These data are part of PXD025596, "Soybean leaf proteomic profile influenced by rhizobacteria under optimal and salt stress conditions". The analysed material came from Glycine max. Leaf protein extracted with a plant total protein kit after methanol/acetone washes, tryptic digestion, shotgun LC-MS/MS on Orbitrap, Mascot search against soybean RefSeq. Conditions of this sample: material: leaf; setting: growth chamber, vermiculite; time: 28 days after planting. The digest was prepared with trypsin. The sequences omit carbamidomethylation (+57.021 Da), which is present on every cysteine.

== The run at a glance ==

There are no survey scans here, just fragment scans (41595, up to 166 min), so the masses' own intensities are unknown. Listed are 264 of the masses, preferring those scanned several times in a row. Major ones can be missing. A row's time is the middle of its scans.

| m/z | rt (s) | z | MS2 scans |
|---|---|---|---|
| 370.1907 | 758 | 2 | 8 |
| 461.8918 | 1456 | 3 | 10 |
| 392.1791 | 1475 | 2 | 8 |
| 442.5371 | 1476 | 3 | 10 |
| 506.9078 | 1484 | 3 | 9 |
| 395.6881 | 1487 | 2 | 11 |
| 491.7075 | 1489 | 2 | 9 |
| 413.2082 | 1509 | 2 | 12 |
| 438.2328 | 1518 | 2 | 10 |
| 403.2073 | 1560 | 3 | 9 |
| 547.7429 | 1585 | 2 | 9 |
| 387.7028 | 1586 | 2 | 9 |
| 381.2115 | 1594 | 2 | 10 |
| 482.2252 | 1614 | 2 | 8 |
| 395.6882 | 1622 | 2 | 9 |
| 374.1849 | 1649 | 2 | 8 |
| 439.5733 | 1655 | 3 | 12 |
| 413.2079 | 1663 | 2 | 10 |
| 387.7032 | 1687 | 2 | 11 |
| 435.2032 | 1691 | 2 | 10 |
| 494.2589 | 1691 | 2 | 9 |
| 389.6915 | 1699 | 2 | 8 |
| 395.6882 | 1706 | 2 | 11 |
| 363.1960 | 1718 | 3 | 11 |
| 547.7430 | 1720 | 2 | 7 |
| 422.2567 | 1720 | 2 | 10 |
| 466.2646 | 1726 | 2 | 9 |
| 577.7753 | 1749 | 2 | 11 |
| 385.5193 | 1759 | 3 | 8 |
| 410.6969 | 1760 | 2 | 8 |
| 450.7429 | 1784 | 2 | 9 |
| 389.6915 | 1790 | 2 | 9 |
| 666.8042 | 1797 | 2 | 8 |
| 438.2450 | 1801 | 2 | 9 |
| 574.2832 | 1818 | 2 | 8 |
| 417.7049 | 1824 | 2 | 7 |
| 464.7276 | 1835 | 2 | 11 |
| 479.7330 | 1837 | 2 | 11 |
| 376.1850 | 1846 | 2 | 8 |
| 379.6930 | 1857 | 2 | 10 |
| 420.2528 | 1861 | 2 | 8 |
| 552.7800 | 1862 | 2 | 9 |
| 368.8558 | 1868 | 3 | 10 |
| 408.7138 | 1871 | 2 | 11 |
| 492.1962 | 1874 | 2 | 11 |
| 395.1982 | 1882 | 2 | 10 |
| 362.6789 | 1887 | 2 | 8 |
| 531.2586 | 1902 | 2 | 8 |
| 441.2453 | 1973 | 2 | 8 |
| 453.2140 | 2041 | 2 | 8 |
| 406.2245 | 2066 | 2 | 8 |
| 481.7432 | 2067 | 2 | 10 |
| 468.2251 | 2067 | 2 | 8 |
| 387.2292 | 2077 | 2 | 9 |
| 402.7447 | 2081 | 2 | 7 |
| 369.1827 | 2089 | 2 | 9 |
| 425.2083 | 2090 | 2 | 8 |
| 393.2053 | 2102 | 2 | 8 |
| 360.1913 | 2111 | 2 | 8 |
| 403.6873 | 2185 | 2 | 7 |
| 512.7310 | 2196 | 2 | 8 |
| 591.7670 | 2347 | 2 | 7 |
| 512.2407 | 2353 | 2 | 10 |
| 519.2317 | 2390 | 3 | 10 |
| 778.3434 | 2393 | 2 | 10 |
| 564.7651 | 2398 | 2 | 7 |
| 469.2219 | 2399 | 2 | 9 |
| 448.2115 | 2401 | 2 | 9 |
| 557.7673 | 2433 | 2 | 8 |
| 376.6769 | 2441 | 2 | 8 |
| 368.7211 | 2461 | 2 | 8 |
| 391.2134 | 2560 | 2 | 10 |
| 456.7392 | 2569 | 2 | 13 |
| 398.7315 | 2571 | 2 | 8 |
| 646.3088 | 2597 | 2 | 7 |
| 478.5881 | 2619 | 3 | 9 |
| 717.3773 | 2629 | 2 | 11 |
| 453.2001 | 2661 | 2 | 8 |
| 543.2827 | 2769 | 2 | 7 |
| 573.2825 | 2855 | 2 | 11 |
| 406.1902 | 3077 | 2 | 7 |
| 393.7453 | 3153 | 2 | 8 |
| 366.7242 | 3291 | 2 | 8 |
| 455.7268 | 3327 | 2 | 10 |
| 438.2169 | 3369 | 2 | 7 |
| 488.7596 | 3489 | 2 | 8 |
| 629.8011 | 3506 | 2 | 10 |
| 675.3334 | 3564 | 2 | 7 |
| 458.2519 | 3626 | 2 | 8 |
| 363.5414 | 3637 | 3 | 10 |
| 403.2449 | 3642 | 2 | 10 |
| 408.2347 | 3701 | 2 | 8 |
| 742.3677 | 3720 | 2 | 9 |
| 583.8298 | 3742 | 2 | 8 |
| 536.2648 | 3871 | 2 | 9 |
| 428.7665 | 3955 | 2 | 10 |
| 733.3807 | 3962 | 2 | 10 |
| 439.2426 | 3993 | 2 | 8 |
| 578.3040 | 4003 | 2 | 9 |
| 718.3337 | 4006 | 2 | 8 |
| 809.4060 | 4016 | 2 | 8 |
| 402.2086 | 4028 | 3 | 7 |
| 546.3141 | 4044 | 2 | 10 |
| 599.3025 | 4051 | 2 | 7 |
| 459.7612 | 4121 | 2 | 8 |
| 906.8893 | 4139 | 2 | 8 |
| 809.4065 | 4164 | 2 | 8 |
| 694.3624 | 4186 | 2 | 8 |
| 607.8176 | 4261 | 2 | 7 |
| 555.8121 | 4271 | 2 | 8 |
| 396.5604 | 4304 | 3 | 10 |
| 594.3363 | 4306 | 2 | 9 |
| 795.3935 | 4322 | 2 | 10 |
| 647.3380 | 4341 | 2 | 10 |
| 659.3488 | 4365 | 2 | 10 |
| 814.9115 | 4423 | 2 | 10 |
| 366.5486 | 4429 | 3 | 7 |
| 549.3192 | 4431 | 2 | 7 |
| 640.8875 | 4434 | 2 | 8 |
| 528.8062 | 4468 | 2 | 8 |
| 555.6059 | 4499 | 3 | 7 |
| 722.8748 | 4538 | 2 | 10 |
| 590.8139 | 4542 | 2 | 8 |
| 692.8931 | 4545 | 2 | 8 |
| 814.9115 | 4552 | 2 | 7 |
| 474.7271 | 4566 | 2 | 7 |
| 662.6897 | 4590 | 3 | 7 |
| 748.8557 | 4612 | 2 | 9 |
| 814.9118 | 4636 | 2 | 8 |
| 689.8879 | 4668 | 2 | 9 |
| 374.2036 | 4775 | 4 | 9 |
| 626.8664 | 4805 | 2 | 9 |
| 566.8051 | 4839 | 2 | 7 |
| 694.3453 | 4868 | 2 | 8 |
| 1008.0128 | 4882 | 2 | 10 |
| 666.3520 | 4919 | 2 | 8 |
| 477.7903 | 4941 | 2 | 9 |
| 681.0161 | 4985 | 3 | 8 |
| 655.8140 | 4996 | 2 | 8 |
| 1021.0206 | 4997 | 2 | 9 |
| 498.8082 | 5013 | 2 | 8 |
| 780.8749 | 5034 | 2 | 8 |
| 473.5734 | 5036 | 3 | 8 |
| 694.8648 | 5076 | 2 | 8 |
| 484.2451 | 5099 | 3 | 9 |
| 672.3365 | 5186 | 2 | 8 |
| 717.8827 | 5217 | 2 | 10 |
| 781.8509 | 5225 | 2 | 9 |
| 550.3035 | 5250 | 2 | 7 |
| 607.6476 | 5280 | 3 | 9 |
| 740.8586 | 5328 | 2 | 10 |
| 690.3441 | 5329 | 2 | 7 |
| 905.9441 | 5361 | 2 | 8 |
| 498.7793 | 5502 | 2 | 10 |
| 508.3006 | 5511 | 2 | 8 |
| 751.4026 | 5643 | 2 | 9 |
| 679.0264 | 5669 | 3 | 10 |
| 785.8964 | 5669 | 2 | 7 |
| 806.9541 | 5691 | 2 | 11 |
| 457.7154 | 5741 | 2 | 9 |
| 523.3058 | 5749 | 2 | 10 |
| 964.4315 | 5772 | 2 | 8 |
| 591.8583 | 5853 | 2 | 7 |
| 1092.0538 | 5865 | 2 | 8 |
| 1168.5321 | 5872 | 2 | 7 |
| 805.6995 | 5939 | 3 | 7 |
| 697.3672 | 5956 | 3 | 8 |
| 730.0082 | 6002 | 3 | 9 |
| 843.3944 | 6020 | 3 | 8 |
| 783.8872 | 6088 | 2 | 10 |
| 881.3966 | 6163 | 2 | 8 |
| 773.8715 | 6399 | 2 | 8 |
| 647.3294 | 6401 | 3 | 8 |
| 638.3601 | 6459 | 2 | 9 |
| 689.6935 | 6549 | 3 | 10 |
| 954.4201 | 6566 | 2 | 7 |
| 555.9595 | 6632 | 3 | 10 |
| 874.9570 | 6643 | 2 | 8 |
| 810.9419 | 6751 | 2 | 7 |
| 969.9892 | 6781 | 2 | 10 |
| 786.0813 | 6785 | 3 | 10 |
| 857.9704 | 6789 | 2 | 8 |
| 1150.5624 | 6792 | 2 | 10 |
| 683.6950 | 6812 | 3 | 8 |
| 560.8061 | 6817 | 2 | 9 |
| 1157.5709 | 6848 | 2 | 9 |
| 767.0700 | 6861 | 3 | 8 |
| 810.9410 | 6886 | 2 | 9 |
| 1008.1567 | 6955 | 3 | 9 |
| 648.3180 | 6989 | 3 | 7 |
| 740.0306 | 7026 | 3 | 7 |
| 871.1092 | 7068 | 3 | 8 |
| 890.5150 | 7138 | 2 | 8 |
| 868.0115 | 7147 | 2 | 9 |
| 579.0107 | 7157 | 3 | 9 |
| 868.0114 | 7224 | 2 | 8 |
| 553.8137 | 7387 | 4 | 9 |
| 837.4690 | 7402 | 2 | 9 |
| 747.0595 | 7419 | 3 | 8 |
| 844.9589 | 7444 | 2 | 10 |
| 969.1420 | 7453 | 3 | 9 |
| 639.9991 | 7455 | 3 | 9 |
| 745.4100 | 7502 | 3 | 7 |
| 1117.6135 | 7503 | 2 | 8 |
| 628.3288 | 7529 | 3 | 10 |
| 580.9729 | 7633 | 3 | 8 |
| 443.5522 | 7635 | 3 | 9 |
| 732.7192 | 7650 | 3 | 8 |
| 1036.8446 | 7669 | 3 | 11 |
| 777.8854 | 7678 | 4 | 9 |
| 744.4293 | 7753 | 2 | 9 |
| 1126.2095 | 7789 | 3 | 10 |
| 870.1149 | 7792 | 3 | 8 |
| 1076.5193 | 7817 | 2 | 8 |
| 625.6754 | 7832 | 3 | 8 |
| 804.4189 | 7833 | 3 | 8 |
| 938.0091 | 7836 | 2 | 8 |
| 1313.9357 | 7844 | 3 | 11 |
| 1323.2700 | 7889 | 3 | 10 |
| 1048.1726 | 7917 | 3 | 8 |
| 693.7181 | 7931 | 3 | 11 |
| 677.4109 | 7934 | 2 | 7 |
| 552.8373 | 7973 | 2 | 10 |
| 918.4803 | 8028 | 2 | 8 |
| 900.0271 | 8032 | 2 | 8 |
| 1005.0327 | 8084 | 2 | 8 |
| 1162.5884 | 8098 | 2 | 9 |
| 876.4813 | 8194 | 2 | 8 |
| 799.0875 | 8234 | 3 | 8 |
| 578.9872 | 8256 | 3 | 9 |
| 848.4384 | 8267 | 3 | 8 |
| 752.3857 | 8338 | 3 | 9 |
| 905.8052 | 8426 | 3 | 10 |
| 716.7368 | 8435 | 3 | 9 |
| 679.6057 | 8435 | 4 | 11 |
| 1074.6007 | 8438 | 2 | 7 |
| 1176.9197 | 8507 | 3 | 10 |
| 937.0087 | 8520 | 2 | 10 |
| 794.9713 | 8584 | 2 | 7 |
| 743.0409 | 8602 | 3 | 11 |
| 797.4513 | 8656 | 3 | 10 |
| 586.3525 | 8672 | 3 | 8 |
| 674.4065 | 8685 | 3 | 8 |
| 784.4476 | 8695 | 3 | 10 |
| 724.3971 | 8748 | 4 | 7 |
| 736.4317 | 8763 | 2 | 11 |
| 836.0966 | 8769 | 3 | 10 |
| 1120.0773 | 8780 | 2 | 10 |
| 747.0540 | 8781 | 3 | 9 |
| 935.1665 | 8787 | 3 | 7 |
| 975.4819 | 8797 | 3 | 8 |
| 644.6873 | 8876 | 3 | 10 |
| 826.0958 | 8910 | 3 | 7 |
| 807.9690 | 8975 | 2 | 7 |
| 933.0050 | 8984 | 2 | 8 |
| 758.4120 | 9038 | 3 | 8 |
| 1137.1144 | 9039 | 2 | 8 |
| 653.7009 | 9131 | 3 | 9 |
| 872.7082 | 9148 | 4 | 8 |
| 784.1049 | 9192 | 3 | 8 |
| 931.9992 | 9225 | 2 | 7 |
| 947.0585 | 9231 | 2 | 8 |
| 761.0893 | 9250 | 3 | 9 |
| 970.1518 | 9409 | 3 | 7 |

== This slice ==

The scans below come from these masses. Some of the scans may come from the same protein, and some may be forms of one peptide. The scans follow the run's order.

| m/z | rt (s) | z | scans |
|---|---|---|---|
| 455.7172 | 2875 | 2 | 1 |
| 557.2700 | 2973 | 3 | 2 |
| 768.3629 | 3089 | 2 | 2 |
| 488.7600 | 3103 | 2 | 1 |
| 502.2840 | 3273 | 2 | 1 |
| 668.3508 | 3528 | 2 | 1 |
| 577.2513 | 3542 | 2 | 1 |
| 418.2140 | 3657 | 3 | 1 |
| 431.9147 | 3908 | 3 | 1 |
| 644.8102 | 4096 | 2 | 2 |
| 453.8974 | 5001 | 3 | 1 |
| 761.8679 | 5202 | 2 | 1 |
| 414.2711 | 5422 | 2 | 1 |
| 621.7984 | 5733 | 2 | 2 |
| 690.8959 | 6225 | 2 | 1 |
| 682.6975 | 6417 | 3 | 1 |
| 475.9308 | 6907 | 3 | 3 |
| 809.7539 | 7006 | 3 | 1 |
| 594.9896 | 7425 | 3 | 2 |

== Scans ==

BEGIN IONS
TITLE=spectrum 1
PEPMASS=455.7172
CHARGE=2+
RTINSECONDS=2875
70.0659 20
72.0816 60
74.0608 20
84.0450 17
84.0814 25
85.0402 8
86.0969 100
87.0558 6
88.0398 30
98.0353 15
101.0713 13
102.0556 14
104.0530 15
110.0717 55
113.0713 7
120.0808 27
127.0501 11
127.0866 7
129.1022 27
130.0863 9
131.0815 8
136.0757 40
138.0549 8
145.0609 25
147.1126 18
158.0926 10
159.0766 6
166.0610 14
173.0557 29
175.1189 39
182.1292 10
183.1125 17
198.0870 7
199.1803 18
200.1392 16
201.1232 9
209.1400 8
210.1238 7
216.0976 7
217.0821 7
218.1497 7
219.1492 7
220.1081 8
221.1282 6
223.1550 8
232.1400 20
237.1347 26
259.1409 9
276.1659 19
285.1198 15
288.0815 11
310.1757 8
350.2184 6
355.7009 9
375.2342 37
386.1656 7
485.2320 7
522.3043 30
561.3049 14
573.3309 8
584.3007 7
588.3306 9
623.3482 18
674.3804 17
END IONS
Interpretation: DGDTFVTR (0.99)
Protein: a variant or close relative of acetate--CoA ligase (LOC100808939, I1N846)
Explained peaks:
m/z 175.1189: y1
m/z 276.1659: y2
m/z 375.2342: y3
m/z 522.3043: y4
m/z 623.3482: y5
m/z 173.0557: b2
m/z 288.0815: b3
m/z 158.0926: y1-NH3
m/z 259.1409: y2-NH3
m/z 88.0398: a1
m/z 145.0609: a2
m/z 72.0816: V immonium
m/z 74.0608: T immonium
m/z 120.0808: F immonium

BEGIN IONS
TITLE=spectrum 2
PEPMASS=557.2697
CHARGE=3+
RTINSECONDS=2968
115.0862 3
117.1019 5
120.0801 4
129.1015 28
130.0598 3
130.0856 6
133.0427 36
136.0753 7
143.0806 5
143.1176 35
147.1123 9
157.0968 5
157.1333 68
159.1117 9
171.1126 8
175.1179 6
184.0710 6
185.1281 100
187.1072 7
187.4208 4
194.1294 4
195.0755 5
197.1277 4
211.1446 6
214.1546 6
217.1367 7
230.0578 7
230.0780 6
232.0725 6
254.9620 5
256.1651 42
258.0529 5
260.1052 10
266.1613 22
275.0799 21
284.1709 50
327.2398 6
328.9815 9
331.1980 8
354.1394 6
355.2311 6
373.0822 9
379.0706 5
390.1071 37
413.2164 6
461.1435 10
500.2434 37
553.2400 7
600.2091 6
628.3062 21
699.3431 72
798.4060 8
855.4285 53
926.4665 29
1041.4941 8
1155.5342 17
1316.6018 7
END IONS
Interpretation: IAAVCNDAGVAQSEHK (0.99)
Protein: P-type Ca(2+) transporter (LOC100788807, I1NA25)
Explained peaks:
m/z 147.1123: y1
m/z 284.1709: y2
m/z 413.2164: y3
m/z 500.2434: y4
m/z 628.3062: y5
m/z 699.3431: y6
m/z 798.4060: y7
m/z 855.4285: y8
m/z 926.4665: y9
m/z 1041.4941: y10
m/z 1155.5342: y11
m/z 185.1281: b2
m/z 256.1651: b3
m/z 355.2311: b4
m/z 129.1015: y1-H2O
m/z 130.0856: y1-NH3
m/z 266.1613: y2-H2O
m/z 157.1333: a2
m/z 327.2398: a4
m/z 115.0862: int AA-CO
m/z 143.0806: int AA
m/z 143.1176: int AV-CO
m/z 157.0968: int GV
m/z 171.1126: int AV
m/z 230.0780: int ND
m/z 260.1052: int VC
m/z 275.0799: int CN
m/z 354.1394: int SEH
m/z 390.1071: int CND
m/z 461.1435: int CNDA
m/z 133.0427: C(cam) immonium

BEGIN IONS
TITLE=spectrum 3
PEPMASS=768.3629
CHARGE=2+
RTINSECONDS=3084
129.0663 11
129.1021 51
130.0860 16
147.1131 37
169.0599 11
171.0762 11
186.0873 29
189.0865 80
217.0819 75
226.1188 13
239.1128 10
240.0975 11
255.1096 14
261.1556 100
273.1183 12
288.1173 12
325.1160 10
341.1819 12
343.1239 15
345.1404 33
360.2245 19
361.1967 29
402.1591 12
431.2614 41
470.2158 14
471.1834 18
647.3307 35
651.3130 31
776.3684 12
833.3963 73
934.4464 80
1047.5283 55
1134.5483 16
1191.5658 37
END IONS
Interpretation: SEQGSLTGESEAVNK (0.99)
Protein: P-type Ca(2+) transporter (LOC100788807, I1NA25)
Explained peaks:
m/z 147.1131: y1
m/z 261.1556: y2
m/z 360.2245: y3
m/z 431.2614: y4
m/z 647.3307: y6
m/z 776.3684: y7
m/z 833.3963: y8
m/z 934.4464: y9
m/z 1047.5283: y10
m/z 1134.5483: y11
m/z 1191.5658: y12
m/z 217.0819: b2
m/z 345.1404: b3
m/z 402.1591: b4
m/z 129.1021: y1-H2O
m/z 130.0860: y1-NH3
m/z 651.3130: y13-H2O++
m/z 471.1834: b5-H2O
m/z 189.0865: a2
m/z 186.0873: int QG
m/z 255.1096: int QGS-H2O
m/z 273.1183: int QGS
m/z 288.1173: int TGE

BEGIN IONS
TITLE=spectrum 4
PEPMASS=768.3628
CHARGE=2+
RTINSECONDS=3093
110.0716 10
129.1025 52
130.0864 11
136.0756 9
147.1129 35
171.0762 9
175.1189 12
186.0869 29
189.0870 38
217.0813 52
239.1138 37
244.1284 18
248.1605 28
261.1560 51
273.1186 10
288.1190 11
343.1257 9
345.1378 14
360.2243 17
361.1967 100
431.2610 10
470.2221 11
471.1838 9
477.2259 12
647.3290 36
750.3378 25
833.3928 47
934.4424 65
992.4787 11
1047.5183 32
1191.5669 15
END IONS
Same precursor as scan 3 and at about the same time. Shared peaks include that scan's y2, y3, y4, y6, y8, y9, y10 and y12.
Interpretation: SEQGSLTGESEAVNK (0.99)
Protein: P-type Ca(2+) transporter (LOC100788807, I1NA25)
Explained peaks:
m/z 147.1129: y1
m/z 261.1560: y2
m/z 360.2243: y3
m/z 431.2610: y4
m/z 647.3290: y6
m/z 833.3928: y8
m/z 934.4424: y9
m/z 1047.5183: y10
m/z 1191.5669: y12
m/z 217.0813: b2
m/z 345.1378: b3
m/z 129.1025: y1-H2O
m/z 130.0864: y1-NH3
m/z 244.1284: y2-NH3
m/z 471.1838: b5-H2O
m/z 189.0870: a2
m/z 186.0869: int QG
m/z 273.1186: int QGS
m/z 288.1190: int TGE

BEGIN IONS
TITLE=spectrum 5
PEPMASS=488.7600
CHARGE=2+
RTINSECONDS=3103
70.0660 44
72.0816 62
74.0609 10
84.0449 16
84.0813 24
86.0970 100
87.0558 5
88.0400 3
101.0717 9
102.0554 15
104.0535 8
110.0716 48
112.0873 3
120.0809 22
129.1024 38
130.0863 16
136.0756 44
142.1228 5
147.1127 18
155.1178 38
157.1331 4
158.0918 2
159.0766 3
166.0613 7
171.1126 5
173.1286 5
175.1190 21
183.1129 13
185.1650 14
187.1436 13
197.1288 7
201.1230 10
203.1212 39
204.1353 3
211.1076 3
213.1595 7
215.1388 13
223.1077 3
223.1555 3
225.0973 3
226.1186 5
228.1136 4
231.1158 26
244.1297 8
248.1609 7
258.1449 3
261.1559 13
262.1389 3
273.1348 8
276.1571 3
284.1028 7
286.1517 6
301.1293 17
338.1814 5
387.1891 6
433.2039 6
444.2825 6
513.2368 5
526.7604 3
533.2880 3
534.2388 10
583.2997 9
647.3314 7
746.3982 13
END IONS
Interpretation: VMVITGDNK (0.99)
Protein: P-type Ca(2+) transporter (LOC100788807, I1NA25)
Explained peaks:
m/z 147.1127: y1
m/z 261.1559: y2
m/z 433.2039: y4
m/z 647.3314: y6
m/z 746.3982: y7
m/z 231.1158: b2
m/z 129.1024: y1-H2O
m/z 130.0863: y1-NH3
m/z 244.1297: y2-NH3
m/z 203.1212: a2
m/z 387.1891: int ITGD
m/z 72.0816: V immonium
m/z 74.0609: T immonium
m/z 84.0813: K-NH3 immonium
m/z 86.0970: L/I immonium
m/z 87.0558: N immonium
m/z 88.0400: D immonium
m/z 104.0535: M immonium

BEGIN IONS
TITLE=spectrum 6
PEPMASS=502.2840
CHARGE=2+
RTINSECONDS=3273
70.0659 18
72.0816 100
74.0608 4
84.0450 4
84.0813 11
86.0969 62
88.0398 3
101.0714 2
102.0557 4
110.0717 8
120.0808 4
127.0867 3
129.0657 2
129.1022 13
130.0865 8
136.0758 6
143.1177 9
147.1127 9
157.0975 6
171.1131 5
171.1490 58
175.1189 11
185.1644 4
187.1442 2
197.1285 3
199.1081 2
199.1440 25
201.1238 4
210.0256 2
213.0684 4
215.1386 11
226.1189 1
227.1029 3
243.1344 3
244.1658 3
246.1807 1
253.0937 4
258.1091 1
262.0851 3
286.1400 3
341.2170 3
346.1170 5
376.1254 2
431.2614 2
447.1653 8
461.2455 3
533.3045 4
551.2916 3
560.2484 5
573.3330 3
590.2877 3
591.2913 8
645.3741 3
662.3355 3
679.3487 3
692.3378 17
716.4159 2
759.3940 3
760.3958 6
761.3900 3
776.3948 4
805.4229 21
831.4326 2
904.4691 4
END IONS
Interpretation: VVITCNAVK (0.99)
Protein: acetate--CoA ligase (LOC100808939, I1N846)
Explained peaks:
m/z 147.1127: y1
m/z 246.1807: y2
m/z 431.2614: y4
m/z 591.2913: y5
m/z 692.3378: y6
m/z 805.4229: y7
m/z 199.1440: b2
m/z 129.1022: y1-H2O
m/z 130.0865: y1-NH3
m/z 171.1490: a2
m/z 143.1177: int AV-CO
m/z 171.1131: int AV
m/z 187.1442: int IT-CO
m/z 197.1285: int IT-H2O
m/z 215.1386: int IT
m/z 262.0851: int TC
m/z 346.1170: int CNA
m/z 376.1254: int TCN
m/z 447.1653: int TCNA
m/z 72.0816: V immonium
m/z 74.0608: T immonium
m/z 84.0813: K-NH3 immonium
m/z 86.0969: L/I immonium

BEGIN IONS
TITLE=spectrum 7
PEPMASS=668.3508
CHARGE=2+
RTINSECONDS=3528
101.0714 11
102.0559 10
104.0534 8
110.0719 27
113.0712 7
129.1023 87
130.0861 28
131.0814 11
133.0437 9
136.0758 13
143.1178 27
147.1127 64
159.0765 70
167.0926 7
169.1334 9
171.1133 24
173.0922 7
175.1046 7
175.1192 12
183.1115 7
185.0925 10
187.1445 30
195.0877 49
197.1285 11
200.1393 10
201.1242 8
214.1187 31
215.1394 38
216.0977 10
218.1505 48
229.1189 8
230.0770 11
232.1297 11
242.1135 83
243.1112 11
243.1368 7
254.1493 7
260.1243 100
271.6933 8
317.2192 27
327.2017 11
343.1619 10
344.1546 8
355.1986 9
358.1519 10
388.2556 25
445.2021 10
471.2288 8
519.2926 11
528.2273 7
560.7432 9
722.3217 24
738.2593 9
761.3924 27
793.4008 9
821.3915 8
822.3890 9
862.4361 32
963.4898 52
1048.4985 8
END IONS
Interpretation: TGTLTTNQMAVAK (0.99)
Protein: P-type Ca(2+) transporter (LOC100788807, I1NA25)
Explained peaks:
m/z 147.1127: y1
m/z 218.1505: y2
m/z 317.2192: y3
m/z 388.2556: y4
m/z 519.2926: y5
m/z 761.3924: y7
m/z 862.4361: y8
m/z 963.4898: y9
m/z 159.0765: b2
m/z 260.1243: b3
m/z 129.1023: y1-H2O
m/z 130.0861: y1-NH3
m/z 200.1393: y2-H2O
m/z 201.1242: y2-NH3
m/z 242.1135: b3-H2O
m/z 355.1986: b4-H2O
m/z 131.0814: a2
m/z 232.1297: a3
m/z 143.1178: int AV-CO
m/z 171.1133: int AV
m/z 187.1445: int TL-CO
m/z 197.1285: int TL-H2O
m/z 215.1394: int TL
m/z 216.0977: int TN
m/z 344.1546: int TNQ
m/z 445.2021: int TTNQ
m/z 101.0714: Q immonium
m/z 104.0534: M immonium

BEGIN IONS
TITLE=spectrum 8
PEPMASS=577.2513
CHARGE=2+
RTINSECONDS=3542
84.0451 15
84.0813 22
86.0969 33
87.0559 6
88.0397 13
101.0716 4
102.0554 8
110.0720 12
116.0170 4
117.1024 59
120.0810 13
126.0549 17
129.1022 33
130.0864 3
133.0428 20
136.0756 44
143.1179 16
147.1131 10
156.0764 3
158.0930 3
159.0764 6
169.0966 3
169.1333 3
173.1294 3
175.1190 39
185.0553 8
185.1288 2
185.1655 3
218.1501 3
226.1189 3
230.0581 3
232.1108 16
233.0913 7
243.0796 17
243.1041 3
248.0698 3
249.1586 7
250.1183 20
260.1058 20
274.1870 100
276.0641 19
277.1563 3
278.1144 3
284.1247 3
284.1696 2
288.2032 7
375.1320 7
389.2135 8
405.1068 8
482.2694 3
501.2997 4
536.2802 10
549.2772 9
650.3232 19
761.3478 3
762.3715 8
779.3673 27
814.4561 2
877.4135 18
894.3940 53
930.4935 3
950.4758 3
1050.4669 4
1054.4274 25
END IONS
Interpretation: VCDENFDVR (0.99)
Protein: acetate--CoA ligase (LOC100808939, I1N846)
Explained peaks:
m/z 175.1190: y1
m/z 274.1870: y2
m/z 389.2135: y3
m/z 536.2802: y4
m/z 650.3232: y5
m/z 779.3673: y6
m/z 894.3940: y7
m/z 1054.4274: y8
m/z 260.1058: b2
m/z 375.1320: b3
m/z 158.0930: y1-NH3
m/z 232.1108: a2
m/z 248.0698: int CD-CO
m/z 276.0641: int CD
m/z 405.1068: int CDE
m/z 84.0451: E-H2O immonium
m/z 87.0559: N immonium
m/z 88.0397: D immonium
m/z 102.0554: E immonium
m/z 120.0810: F immonium
m/z 133.0428: C(cam) immonium

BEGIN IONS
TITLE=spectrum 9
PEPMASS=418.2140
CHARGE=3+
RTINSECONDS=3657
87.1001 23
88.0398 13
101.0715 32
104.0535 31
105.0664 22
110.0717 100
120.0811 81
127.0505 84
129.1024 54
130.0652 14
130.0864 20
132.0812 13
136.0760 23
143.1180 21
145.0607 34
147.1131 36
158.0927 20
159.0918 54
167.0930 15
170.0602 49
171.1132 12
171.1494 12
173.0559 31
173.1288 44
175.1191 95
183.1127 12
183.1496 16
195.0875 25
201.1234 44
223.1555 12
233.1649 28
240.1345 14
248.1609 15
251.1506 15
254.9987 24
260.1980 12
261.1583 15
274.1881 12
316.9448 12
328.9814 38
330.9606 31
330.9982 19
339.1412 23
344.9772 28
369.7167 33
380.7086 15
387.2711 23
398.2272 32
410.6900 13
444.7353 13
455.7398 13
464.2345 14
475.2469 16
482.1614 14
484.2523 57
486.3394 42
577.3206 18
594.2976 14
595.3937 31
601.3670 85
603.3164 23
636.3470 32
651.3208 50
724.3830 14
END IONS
Interpretation: GDIGDGHDVLVR (0.99)
Protein: GTP cyclohydrolase II (LOC100791686, A0A0R0GI97)
Explained peaks:
m/z 175.1191: y1
m/z 274.1881: y2
m/z 387.2711: y3
m/z 486.3394: y4
m/z 601.3670: y5
m/z 369.7167: y6++
m/z 398.2272: y7++
m/z 455.7398: y8++
m/z 484.2523: y9++
m/z 173.0559: b2
m/z 158.0927: y1-NH3
m/z 475.2469: y9-H2O++
m/z 145.0607: a2
m/z 88.0398: D immonium
m/z 110.0717: H immonium

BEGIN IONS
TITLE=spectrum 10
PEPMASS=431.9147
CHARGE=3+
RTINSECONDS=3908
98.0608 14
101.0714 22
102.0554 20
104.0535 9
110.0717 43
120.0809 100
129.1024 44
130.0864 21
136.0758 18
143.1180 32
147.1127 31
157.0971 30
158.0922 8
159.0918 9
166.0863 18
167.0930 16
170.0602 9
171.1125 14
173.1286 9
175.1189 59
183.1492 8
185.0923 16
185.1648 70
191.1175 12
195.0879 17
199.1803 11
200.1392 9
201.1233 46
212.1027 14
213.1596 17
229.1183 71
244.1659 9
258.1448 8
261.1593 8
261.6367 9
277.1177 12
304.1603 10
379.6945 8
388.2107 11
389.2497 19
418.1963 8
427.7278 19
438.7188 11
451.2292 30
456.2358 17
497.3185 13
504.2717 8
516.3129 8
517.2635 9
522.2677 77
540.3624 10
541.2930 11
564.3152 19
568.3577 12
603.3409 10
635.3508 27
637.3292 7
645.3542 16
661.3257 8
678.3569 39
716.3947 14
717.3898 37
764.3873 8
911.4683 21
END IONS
Interpretation: LVAVGHNVDTLR (0.99)
Protein: a variant or close relative of P-type Ca(2+) transporter (LOC100788807, I1NA25)
Explained peaks:
m/z 175.1189: y1
m/z 389.2497: y3
m/z 504.2717: y4
m/z 603.3409: y5
m/z 717.3898: y6
m/z 427.7278: y7++
m/z 911.4683: y8
m/z 456.2358: y8++
m/z 541.2930: y10++
m/z 213.1596: b2
m/z 158.0922: y1-NH3
m/z 185.1648: a2
m/z 110.0717: H immonium

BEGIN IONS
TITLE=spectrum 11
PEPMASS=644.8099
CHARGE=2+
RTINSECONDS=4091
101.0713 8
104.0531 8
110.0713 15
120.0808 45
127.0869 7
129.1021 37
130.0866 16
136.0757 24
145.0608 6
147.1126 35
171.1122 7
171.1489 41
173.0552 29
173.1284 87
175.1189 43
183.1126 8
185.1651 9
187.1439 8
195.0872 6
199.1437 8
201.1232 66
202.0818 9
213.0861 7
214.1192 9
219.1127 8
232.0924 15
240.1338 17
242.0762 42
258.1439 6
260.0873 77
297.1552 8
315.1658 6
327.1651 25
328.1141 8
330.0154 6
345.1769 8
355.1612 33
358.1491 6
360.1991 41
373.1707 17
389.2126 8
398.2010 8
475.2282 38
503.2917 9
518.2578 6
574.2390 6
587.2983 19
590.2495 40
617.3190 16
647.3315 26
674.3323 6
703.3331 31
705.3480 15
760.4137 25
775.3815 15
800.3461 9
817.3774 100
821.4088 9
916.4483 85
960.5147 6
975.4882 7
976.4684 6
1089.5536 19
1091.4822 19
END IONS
Interpretation: DGSIVNLDDNAR (0.99)
Protein: P-type Ca(2+) transporter (LOC100788807, I1NA25)
Explained peaks:
m/z 175.1189: y1
m/z 360.1991: y3
m/z 475.2282: y4
m/z 590.2495: y5
m/z 703.3331: y6
m/z 817.3774: y7
m/z 916.4483: y8
m/z 587.2983: y11++
m/z 173.0552: b2
m/z 260.0873: b3
m/z 373.1707: b4
m/z 800.3461: y7-NH3
m/z 242.0762: b3-H2O
m/z 355.1612: b4-H2O
m/z 145.0608: a2
m/z 232.0924: a3
m/z 345.1769: a4
m/z 173.1284: int SI-CO
m/z 183.1126: int SI-H2O
m/z 201.1232: int SI
m/z 214.1192: int VN
m/z 240.1338: int GSI-H2O
m/z 258.1439: int GSI

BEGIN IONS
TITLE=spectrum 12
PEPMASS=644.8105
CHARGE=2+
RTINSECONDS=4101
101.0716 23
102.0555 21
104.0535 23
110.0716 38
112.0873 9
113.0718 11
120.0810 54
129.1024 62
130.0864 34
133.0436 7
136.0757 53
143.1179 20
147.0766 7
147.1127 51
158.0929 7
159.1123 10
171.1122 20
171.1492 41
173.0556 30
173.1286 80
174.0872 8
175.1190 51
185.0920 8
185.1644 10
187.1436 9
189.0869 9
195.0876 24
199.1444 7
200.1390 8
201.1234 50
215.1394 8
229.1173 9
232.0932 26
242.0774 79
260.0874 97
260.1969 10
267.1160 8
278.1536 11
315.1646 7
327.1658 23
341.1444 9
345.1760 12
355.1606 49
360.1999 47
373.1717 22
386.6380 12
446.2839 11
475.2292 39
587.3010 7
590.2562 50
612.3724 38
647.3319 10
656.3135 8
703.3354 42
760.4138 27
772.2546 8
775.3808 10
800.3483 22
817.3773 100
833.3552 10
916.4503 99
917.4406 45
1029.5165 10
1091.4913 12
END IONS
Same precursor as scan 11 and at about the same time. The peaks in common include scan 11's y1, y3, y4, y5, y6, y7, y8 and y11++.
Interpretation: DGSIVNLDDNAR (0.99)
Protein: P-type Ca(2+) transporter (LOC100788807, I1NA25)
Explained peaks:
m/z 175.1190: y1
m/z 360.1999: y3
m/z 475.2292: y4
m/z 590.2562: y5
m/z 703.3354: y6
m/z 817.3773: y7
m/z 916.4503: y8
m/z 1029.5165: y9
m/z 587.3010: y11++
m/z 173.0556: b2
m/z 260.0874: b3
m/z 373.1717: b4
m/z 158.0929: y1-NH3
m/z 800.3483: y7-NH3
m/z 242.0774: b3-H2O
m/z 355.1606: b4-H2O
m/z 232.0932: a3
m/z 345.1760: a4
m/z 173.1286: int SI-CO
m/z 201.1234: int SI
m/z 229.1173: int LD
m/z 112.0873: R-NH3 immonium

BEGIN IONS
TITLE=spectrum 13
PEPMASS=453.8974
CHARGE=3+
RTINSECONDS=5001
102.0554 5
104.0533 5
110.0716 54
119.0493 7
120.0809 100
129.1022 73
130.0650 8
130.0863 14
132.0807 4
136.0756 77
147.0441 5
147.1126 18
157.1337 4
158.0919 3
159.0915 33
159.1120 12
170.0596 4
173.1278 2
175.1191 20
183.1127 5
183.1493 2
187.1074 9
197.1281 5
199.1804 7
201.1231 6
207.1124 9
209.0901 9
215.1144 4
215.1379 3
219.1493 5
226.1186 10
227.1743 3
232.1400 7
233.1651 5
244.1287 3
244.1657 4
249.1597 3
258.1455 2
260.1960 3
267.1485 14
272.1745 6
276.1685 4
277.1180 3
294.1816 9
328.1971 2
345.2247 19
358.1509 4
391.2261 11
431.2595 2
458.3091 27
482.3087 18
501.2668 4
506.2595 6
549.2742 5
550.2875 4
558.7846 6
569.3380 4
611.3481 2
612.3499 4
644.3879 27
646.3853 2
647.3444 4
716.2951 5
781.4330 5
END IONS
Interpretation: DKDGYHWLIGR (0.98)
Protein: acetate--CoA ligase (LOC100808939, I1N846)
Explained peaks:
m/z 175.1191: y1
m/z 232.1400: y2
m/z 345.2247: y3
m/z 458.3091: y4
m/z 644.3879: y5
m/z 781.4330: y6
m/z 391.2261: y6++
m/z 501.2668: y8++
m/z 558.7846: y9++
m/z 244.1287: b2
m/z 716.2951: b6
m/z 158.0919: y1-NH3
m/z 215.1144: y2-NH3
m/z 328.1971: y3-NH3
m/z 226.1186: b2-H2O
m/z 199.1804: int LI-CO
m/z 227.1743: int LI
m/z 358.1509: int GYH
m/z 110.0716: H immonium
m/z 136.0756: Y immonium
m/z 159.0915: W immonium

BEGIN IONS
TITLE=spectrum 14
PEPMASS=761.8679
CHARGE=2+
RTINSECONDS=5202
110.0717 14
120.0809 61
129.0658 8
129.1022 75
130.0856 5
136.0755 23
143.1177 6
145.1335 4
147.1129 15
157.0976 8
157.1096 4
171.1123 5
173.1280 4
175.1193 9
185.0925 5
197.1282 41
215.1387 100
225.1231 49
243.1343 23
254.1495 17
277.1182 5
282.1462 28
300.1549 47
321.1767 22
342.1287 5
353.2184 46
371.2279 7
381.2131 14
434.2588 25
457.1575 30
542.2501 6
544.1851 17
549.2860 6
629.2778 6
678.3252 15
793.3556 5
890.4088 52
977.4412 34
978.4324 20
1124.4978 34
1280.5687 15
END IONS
Interpretation: EIGVFSPDEDISSK (0.99)
Protein: P-type Ca(2+) transporter (LOC100788807, I1NA25)
Explained peaks:
m/z 147.1129: y1
m/z 321.1767: y3
m/z 434.2588: y4
m/z 549.2860: y5
m/z 678.3252: y6
m/z 793.3556: y7
m/z 890.4088: y8
m/z 977.4412: y9
m/z 1124.4978: y10
m/z 243.1343: b2
m/z 300.1549: b3
m/z 129.1022: y1-H2O
m/z 130.0856: y1-NH3
m/z 225.1231: b2-H2O
m/z 282.1462: b3-H2O
m/z 381.2131: b4-H2O
m/z 215.1387: a2
m/z 143.1177: int IG-CO
m/z 157.0976: int GV
m/z 171.1123: int IG
m/z 185.0925: int SP
m/z 342.1287: int PDE
m/z 457.1575: int PDED
m/z 120.0809: F immonium

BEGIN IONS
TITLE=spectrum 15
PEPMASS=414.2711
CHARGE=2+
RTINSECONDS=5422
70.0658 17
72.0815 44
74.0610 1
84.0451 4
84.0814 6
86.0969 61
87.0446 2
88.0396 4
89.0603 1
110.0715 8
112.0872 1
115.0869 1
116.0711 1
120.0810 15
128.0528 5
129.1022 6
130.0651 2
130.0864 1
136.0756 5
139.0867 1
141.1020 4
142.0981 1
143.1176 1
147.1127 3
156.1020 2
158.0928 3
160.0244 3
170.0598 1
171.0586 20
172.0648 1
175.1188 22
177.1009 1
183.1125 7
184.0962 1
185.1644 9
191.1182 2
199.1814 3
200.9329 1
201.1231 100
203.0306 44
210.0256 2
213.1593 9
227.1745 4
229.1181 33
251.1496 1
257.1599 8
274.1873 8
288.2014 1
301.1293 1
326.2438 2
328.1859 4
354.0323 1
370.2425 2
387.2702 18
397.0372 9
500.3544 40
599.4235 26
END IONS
Interpretation: DLVLIVR (0.95)
Protein: acetate--CoA ligase (LOC100808939, I1N846)
Explained peaks:
m/z 175.1188: y1
m/z 274.1873: y2
m/z 387.2702: y3
m/z 500.3544: y4
m/z 599.4235: y5
m/z 229.1181: b2
m/z 328.1859: b3
m/z 158.0928: y1-NH3
m/z 257.1599: y2-NH3
m/z 370.2425: y3-NH3
m/z 88.0396: a1
m/z 201.1231: a2
m/z 185.1644: int LV-CO
m/z 199.1814: int LI-CO
m/z 213.1593: int LV
m/z 227.1745: int LI
m/z 326.2438: int LVL
m/z 72.0815: V immonium
m/z 86.0969: L/I immonium
m/z 112.0872: R-NH3 immonium

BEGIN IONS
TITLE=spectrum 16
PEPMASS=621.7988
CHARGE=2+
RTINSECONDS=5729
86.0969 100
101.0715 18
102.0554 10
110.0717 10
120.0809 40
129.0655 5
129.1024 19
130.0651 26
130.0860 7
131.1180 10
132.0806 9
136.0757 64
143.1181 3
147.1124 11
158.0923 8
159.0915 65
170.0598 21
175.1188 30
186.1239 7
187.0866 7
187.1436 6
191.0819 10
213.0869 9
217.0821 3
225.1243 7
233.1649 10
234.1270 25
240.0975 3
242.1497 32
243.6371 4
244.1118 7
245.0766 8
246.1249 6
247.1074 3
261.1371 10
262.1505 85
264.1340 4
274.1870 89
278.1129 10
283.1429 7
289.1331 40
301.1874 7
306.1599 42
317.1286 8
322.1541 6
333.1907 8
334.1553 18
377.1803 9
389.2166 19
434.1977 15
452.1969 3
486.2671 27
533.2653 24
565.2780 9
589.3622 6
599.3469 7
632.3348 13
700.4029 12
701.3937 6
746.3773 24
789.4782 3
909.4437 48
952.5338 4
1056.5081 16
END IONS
Interpretation: WFYNVVGDSR (0.99)
Protein: acetate--CoA ligase (LOC100808939, I1N846)
Explained peaks:
m/z 175.1188: y1
m/z 262.1505: y2
m/z 377.1803: y3
m/z 434.1977: y4
m/z 533.2653: y5
m/z 632.3348: y6
m/z 746.3773: y7
m/z 909.4437: y8
m/z 1056.5081: y9
m/z 334.1553: b2
m/z 158.0923: y1-NH3
m/z 306.1599: a2
m/z 278.1129: int YN
m/z 120.0809: F immonium
m/z 136.0757: Y immonium
m/z 159.0915: W immonium

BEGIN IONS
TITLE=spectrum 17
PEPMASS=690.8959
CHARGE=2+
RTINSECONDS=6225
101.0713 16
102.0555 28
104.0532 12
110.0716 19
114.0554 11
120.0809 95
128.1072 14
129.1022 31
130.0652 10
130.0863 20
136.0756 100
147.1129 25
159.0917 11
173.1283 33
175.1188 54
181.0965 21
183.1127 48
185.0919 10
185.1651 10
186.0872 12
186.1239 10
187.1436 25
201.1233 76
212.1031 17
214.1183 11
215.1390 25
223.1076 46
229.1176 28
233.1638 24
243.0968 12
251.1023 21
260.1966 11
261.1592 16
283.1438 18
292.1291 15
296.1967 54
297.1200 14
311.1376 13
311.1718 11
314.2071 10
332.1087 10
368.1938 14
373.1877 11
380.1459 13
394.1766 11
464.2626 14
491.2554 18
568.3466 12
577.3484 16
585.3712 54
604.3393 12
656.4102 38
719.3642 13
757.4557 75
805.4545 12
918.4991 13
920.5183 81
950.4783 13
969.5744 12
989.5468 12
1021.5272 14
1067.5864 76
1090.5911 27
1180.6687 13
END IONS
Interpretation: VTIFYTAPTLVR (0.99)
Protein: acetate--CoA ligase (LOC100808939, I1N846)
Explained peaks:
m/z 175.1188: y1
m/z 585.3712: y5
m/z 656.4102: y6
m/z 757.4557: y7
m/z 920.5183: y8
m/z 1067.5864: y9
m/z 1180.6687: y10
m/z 201.1233: b2
m/z 314.2071: b3
m/z 568.3466: y5-NH3
m/z 183.1127: b2-H2O
m/z 296.1967: b3-H2O
m/z 173.1283: a2
m/z 187.1436: int TI-CO
m/z 215.1390: int TI
m/z 233.1638: int IF-CO
m/z 261.1592: int IF
m/z 283.1438: int FY-CO
m/z 311.1376: int FY
m/z 120.0809: F immonium
m/z 136.0756: Y immonium

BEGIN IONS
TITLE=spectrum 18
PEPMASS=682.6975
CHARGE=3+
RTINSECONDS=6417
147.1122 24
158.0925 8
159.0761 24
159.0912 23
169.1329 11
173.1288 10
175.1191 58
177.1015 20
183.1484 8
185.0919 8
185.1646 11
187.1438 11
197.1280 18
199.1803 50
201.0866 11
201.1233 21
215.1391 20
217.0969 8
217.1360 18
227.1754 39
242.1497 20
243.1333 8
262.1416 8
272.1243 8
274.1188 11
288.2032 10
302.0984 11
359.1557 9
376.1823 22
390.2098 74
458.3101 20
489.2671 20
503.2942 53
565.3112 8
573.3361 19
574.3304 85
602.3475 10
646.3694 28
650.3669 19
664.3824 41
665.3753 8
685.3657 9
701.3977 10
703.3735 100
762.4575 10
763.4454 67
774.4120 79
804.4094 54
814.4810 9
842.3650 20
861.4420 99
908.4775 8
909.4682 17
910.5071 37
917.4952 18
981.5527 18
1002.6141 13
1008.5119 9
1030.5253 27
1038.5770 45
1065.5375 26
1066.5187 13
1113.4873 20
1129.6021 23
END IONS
Interpretation: IGAVHSVVFAGFSAEALSQR (0.99)
Protein: acetate--CoA ligase (LOC100808939, I1N846)
Explained peaks:
m/z 175.1191: y1
m/z 390.2098: y3
m/z 503.2942: y4
m/z 574.3304: y5
m/z 703.3735: y6
m/z 774.4120: y7
m/z 861.4420: y8
m/z 1008.5119: y9
m/z 1065.5375: y10
m/z 242.1497: b3
m/z 565.3112: b6
m/z 664.3824: b7
m/z 763.4454: b8
m/z 910.5071: b9
m/z 981.5527: b10
m/z 1038.5770: b11
m/z 158.0925: y1-NH3
m/z 685.3657: y6-H2O
m/z 646.3694: b7-H2O
m/z 159.0761: int SA
m/z 173.1288: int LS-CO
m/z 201.0866: int AE
m/z 201.1233: int LS
m/z 272.1243: int AEA
m/z 359.1557: int SAEA

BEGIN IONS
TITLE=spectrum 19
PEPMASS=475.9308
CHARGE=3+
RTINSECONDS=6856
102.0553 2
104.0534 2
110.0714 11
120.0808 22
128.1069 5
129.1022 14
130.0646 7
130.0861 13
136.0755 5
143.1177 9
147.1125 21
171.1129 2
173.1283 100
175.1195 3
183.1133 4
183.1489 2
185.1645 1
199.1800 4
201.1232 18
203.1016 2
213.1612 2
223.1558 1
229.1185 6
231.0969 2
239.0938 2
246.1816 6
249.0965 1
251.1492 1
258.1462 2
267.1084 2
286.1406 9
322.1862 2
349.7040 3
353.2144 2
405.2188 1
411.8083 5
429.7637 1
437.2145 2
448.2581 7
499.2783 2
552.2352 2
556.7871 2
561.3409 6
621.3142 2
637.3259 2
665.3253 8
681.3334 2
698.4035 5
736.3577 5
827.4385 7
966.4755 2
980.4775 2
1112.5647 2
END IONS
Interpretation: SLLDGIEHIAMVK (0.99)
Protein: GTP cyclohydrolase II (LOC100791686, A0A0R0GI97)
Explained peaks:
m/z 147.1125: y1
m/z 246.1816: y2
m/z 448.2581: y4
m/z 561.3409: y5
m/z 698.4035: y6
m/z 349.7040: y6++
m/z 827.4385: y7
m/z 499.2783: y9++
m/z 1112.5647: y10
m/z 556.7871: y10++
m/z 201.1232: b2
m/z 129.1022: y1-H2O
m/z 130.0861: y1-NH3
m/z 405.2188: y7-H2O++
m/z 183.1133: b2-H2O
m/z 173.1283: a2
m/z 143.1177: int GI-CO
m/z 171.1129: int GI
m/z 223.1558: int HI-CO
m/z 229.1185: int LD
m/z 249.0965: int EH-H2O
m/z 251.1492: int HI
m/z 267.1084: int EH
m/z 286.1406: int LDG
m/z 322.1862: int HIA
m/z 437.2145: int GIEH
m/z 102.0553: E immonium
m/z 104.0534: M immonium
m/z 110.0714: H immonium

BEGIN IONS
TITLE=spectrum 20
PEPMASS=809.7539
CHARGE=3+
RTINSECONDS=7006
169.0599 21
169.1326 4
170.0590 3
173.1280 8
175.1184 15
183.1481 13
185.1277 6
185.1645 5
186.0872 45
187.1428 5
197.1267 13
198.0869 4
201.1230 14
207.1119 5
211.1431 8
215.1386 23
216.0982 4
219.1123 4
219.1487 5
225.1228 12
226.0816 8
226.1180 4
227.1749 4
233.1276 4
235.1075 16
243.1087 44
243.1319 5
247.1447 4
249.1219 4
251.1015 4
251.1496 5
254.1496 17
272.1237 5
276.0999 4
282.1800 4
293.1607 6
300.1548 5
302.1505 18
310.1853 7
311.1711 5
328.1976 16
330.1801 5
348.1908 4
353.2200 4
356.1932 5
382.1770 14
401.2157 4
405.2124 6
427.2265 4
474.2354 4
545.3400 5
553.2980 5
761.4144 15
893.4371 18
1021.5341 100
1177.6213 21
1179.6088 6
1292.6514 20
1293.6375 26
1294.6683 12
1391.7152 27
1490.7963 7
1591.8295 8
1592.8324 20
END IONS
Interpretation: GQGIYAFVTVVDGVPYSEELRK (0.99)
Protein: acetate--CoA ligase (LOC100808939, I1N846)
Explained peaks:
m/z 545.3400: y4
m/z 761.4144: y6
m/z 1021.5341: y8
m/z 1177.6213: y10
m/z 1292.6514: y11
m/z 1391.7152: y12
m/z 1490.7963: y13
m/z 1591.8295: y14
m/z 186.0872: b2
m/z 243.1087: b3
m/z 356.1932: b4
m/z 169.0599: b2-NH3
m/z 226.0816: b3-NH3
m/z 328.1976: a4
m/z 169.1326: int VP-CO
m/z 173.1280: int VT-CO
m/z 197.1267: int VP
m/z 201.1230: int VT
m/z 207.1119: int YA-CO
m/z 215.1386: int EL-CO
m/z 219.1123: int AF
m/z 219.1487: int FV-CO
m/z 225.1228: int EL-H2O
m/z 235.1075: int YA
m/z 243.1319: int EL
m/z 247.1447: int FV
m/z 251.1015: int YS
m/z 254.1496: int GVP
m/z 272.1237: int VDG
m/z 348.1908: int IYA
m/z 382.1770: int YAF
m/z 405.2124: int GIYA

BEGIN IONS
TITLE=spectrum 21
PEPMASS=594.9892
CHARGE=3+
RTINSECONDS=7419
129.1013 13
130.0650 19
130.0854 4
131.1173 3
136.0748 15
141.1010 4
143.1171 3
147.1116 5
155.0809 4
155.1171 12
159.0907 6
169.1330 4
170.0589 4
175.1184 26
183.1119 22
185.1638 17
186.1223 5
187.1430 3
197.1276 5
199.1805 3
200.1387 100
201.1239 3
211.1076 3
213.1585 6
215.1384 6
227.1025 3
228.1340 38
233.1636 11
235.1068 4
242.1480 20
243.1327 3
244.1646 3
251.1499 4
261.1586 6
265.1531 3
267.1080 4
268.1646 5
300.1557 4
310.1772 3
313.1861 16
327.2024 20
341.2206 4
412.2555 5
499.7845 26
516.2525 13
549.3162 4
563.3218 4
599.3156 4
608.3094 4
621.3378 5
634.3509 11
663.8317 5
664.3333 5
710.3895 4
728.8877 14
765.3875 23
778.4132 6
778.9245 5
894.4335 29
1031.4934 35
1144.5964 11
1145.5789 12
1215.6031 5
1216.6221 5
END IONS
Interpretation: NLVLQALHEMSTSALR (0.99)
Protein: P-type Ca(2+) transporter (LOC100788807, I1NA25)
Explained peaks:
m/z 175.1184: y1
m/z 634.3509: y6
m/z 765.3875: y7
m/z 894.4335: y8
m/z 1031.4934: y9
m/z 516.2525: y9++
m/z 1215.6031: y11
m/z 608.3094: y11++
m/z 728.8877: y13++
m/z 778.4132: y14++
m/z 228.1340: b2
m/z 327.2024: b3
m/z 663.8317: y12-NH3++
m/z 211.1076: b2-NH3
m/z 310.1772: b3-NH3
m/z 200.1387: a2
m/z 185.1638: int LV-CO
m/z 213.1585: int LV
m/z 242.1480: int LQ
m/z 251.1499: int LH
m/z 267.1080: int HE
m/z 313.1861: int LQA
m/z 341.2206: int VLQ
m/z 412.2555: int VLQA
m/z 664.3333: y12-NH3++ 13C

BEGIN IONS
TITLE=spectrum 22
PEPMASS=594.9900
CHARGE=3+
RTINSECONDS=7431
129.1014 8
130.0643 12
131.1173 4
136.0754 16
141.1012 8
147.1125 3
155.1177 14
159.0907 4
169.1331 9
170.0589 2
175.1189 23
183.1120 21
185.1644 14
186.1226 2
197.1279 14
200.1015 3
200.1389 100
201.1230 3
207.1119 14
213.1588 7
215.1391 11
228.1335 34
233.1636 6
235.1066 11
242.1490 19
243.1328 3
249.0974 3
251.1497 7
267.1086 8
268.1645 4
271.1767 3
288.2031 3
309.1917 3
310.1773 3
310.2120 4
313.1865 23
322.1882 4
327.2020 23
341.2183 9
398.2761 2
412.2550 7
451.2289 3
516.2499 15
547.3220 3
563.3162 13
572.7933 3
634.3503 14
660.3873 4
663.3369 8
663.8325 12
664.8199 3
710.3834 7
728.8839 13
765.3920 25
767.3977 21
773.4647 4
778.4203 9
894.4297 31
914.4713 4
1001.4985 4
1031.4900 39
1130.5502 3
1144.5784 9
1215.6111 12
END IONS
Same precursor as scan 21 and at about the same time. Shared peaks include scan 21's y6, y7, y8, y9, y9++, y11, y13++ and y14++.
Interpretation: NLVLQALHEMSTSALR (0.99)
Protein: P-type Ca(2+) transporter (LOC100788807, I1NA25)
Explained peaks:
m/z 175.1189: y1
m/z 288.2031: y2
m/z 547.3220: y5
m/z 634.3503: y6
m/z 765.3920: y7
m/z 894.4297: y8
m/z 1031.4900: y9
m/z 516.2499: y9++
m/z 1144.5784: y10
m/z 572.7933: y10++
m/z 1215.6111: y11
m/z 728.8839: y13++
m/z 778.4203: y14++
m/z 228.1335: b2
m/z 327.2020: b3
m/z 271.1767: y2-NH3
m/z 663.3369: y12-H2O++
m/z 663.8325: y12-NH3++
m/z 309.1917: b3-H2O
m/z 310.1773: b3-NH3
m/z 200.1389: a2
m/z 185.1644: int LV-CO
m/z 200.1015: int QA
m/z 213.1588: int LV
m/z 242.1490: int LQ
m/z 249.0974: int HE-H2O
m/z 251.1497: int LH
m/z 267.1086: int HE
m/z 313.1865: int LQA
m/z 322.1882: int ALH
m/z 341.2183: int VLQ
m/z 412.2550: int VLQA
m/z 451.2289: int ALHE

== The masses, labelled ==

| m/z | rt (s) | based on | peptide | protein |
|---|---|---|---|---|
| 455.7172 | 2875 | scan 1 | DGDTFVTR | a variant or close relative of acetate--CoA ligase (I1N846) |
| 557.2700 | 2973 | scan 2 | IAAVCNDAGVAQSEHK | P-type Ca(2+) transporter (I1NA25) |
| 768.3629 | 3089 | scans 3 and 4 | SEQGSLTGESEAVNK | P-type Ca(2+) transporter (I1NA25) |
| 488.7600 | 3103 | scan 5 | VMVITGDNK | P-type Ca(2+) transporter (I1NA25) |
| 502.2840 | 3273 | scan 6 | VVITCNAVK | acetate--CoA ligase (I1N846) |
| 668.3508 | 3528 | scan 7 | TGTLTTNQMAVAK | P-type Ca(2+) transporter (I1NA25) |
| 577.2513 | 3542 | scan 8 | VCDENFDVR | acetate--CoA ligase (I1N846) |
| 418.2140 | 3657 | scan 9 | GDIGDGHDVLVR | GTP cyclohydrolase II (A0A0R0GI97) |
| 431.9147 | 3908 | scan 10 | LVAVGHNVDTLR | a variant or close relative of P-type Ca(2+) transporter (I1NA25) |
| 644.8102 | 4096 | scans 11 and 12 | DGSIVNLDDNAR | P-type Ca(2+) transporter (I1NA25) |
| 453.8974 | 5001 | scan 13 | DKDGYHWLIGR | acetate--CoA ligase (I1N846) |
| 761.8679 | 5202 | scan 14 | EIGVFSPDEDISSK | P-type Ca(2+) transporter (I1NA25) |
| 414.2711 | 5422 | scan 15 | DLVLIVR | acetate--CoA ligase (I1N846) |
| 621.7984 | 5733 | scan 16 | WFYNVVGDSR | acetate--CoA ligase (I1N846) |
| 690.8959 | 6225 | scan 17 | VTIFYTAPTLVR | acetate--CoA ligase (I1N846) |
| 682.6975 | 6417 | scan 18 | IGAVHSVVFAGFSAEALSQR | acetate--CoA ligase (I1N846) |
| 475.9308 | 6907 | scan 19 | SLLDGIEHIAMVK | GTP cyclohydrolase II (A0A0R0GI97) |
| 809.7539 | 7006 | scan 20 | GQGIYAFVTVVDGVPYSEELRK | acetate--CoA ligase (I1N846) |
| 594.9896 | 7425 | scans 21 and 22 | NLVLQALHEMSTSALR | P-type Ca(2+) transporter (I1NA25) |

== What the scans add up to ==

- Scans 1, 6, 8, 13, 15, 16, 17, 18 and 20: 9 peptides of acetate--CoA ligase (LOC100808939, I1N846) or of its close relatives.
- Scans 2, 3, 4, 5, 7, 10, 11, 12, 14, 21 and 22: 8 peptides of P-type Ca(2+) transporter (LOC100788807, I1NA25) or of its close relatives.
- Scans 9 and 19: 2 peptides of GTP cyclohydrolase II (LOC100791686, A0A0R0GI97). These scans cover residues 353-377 of its 553 residues.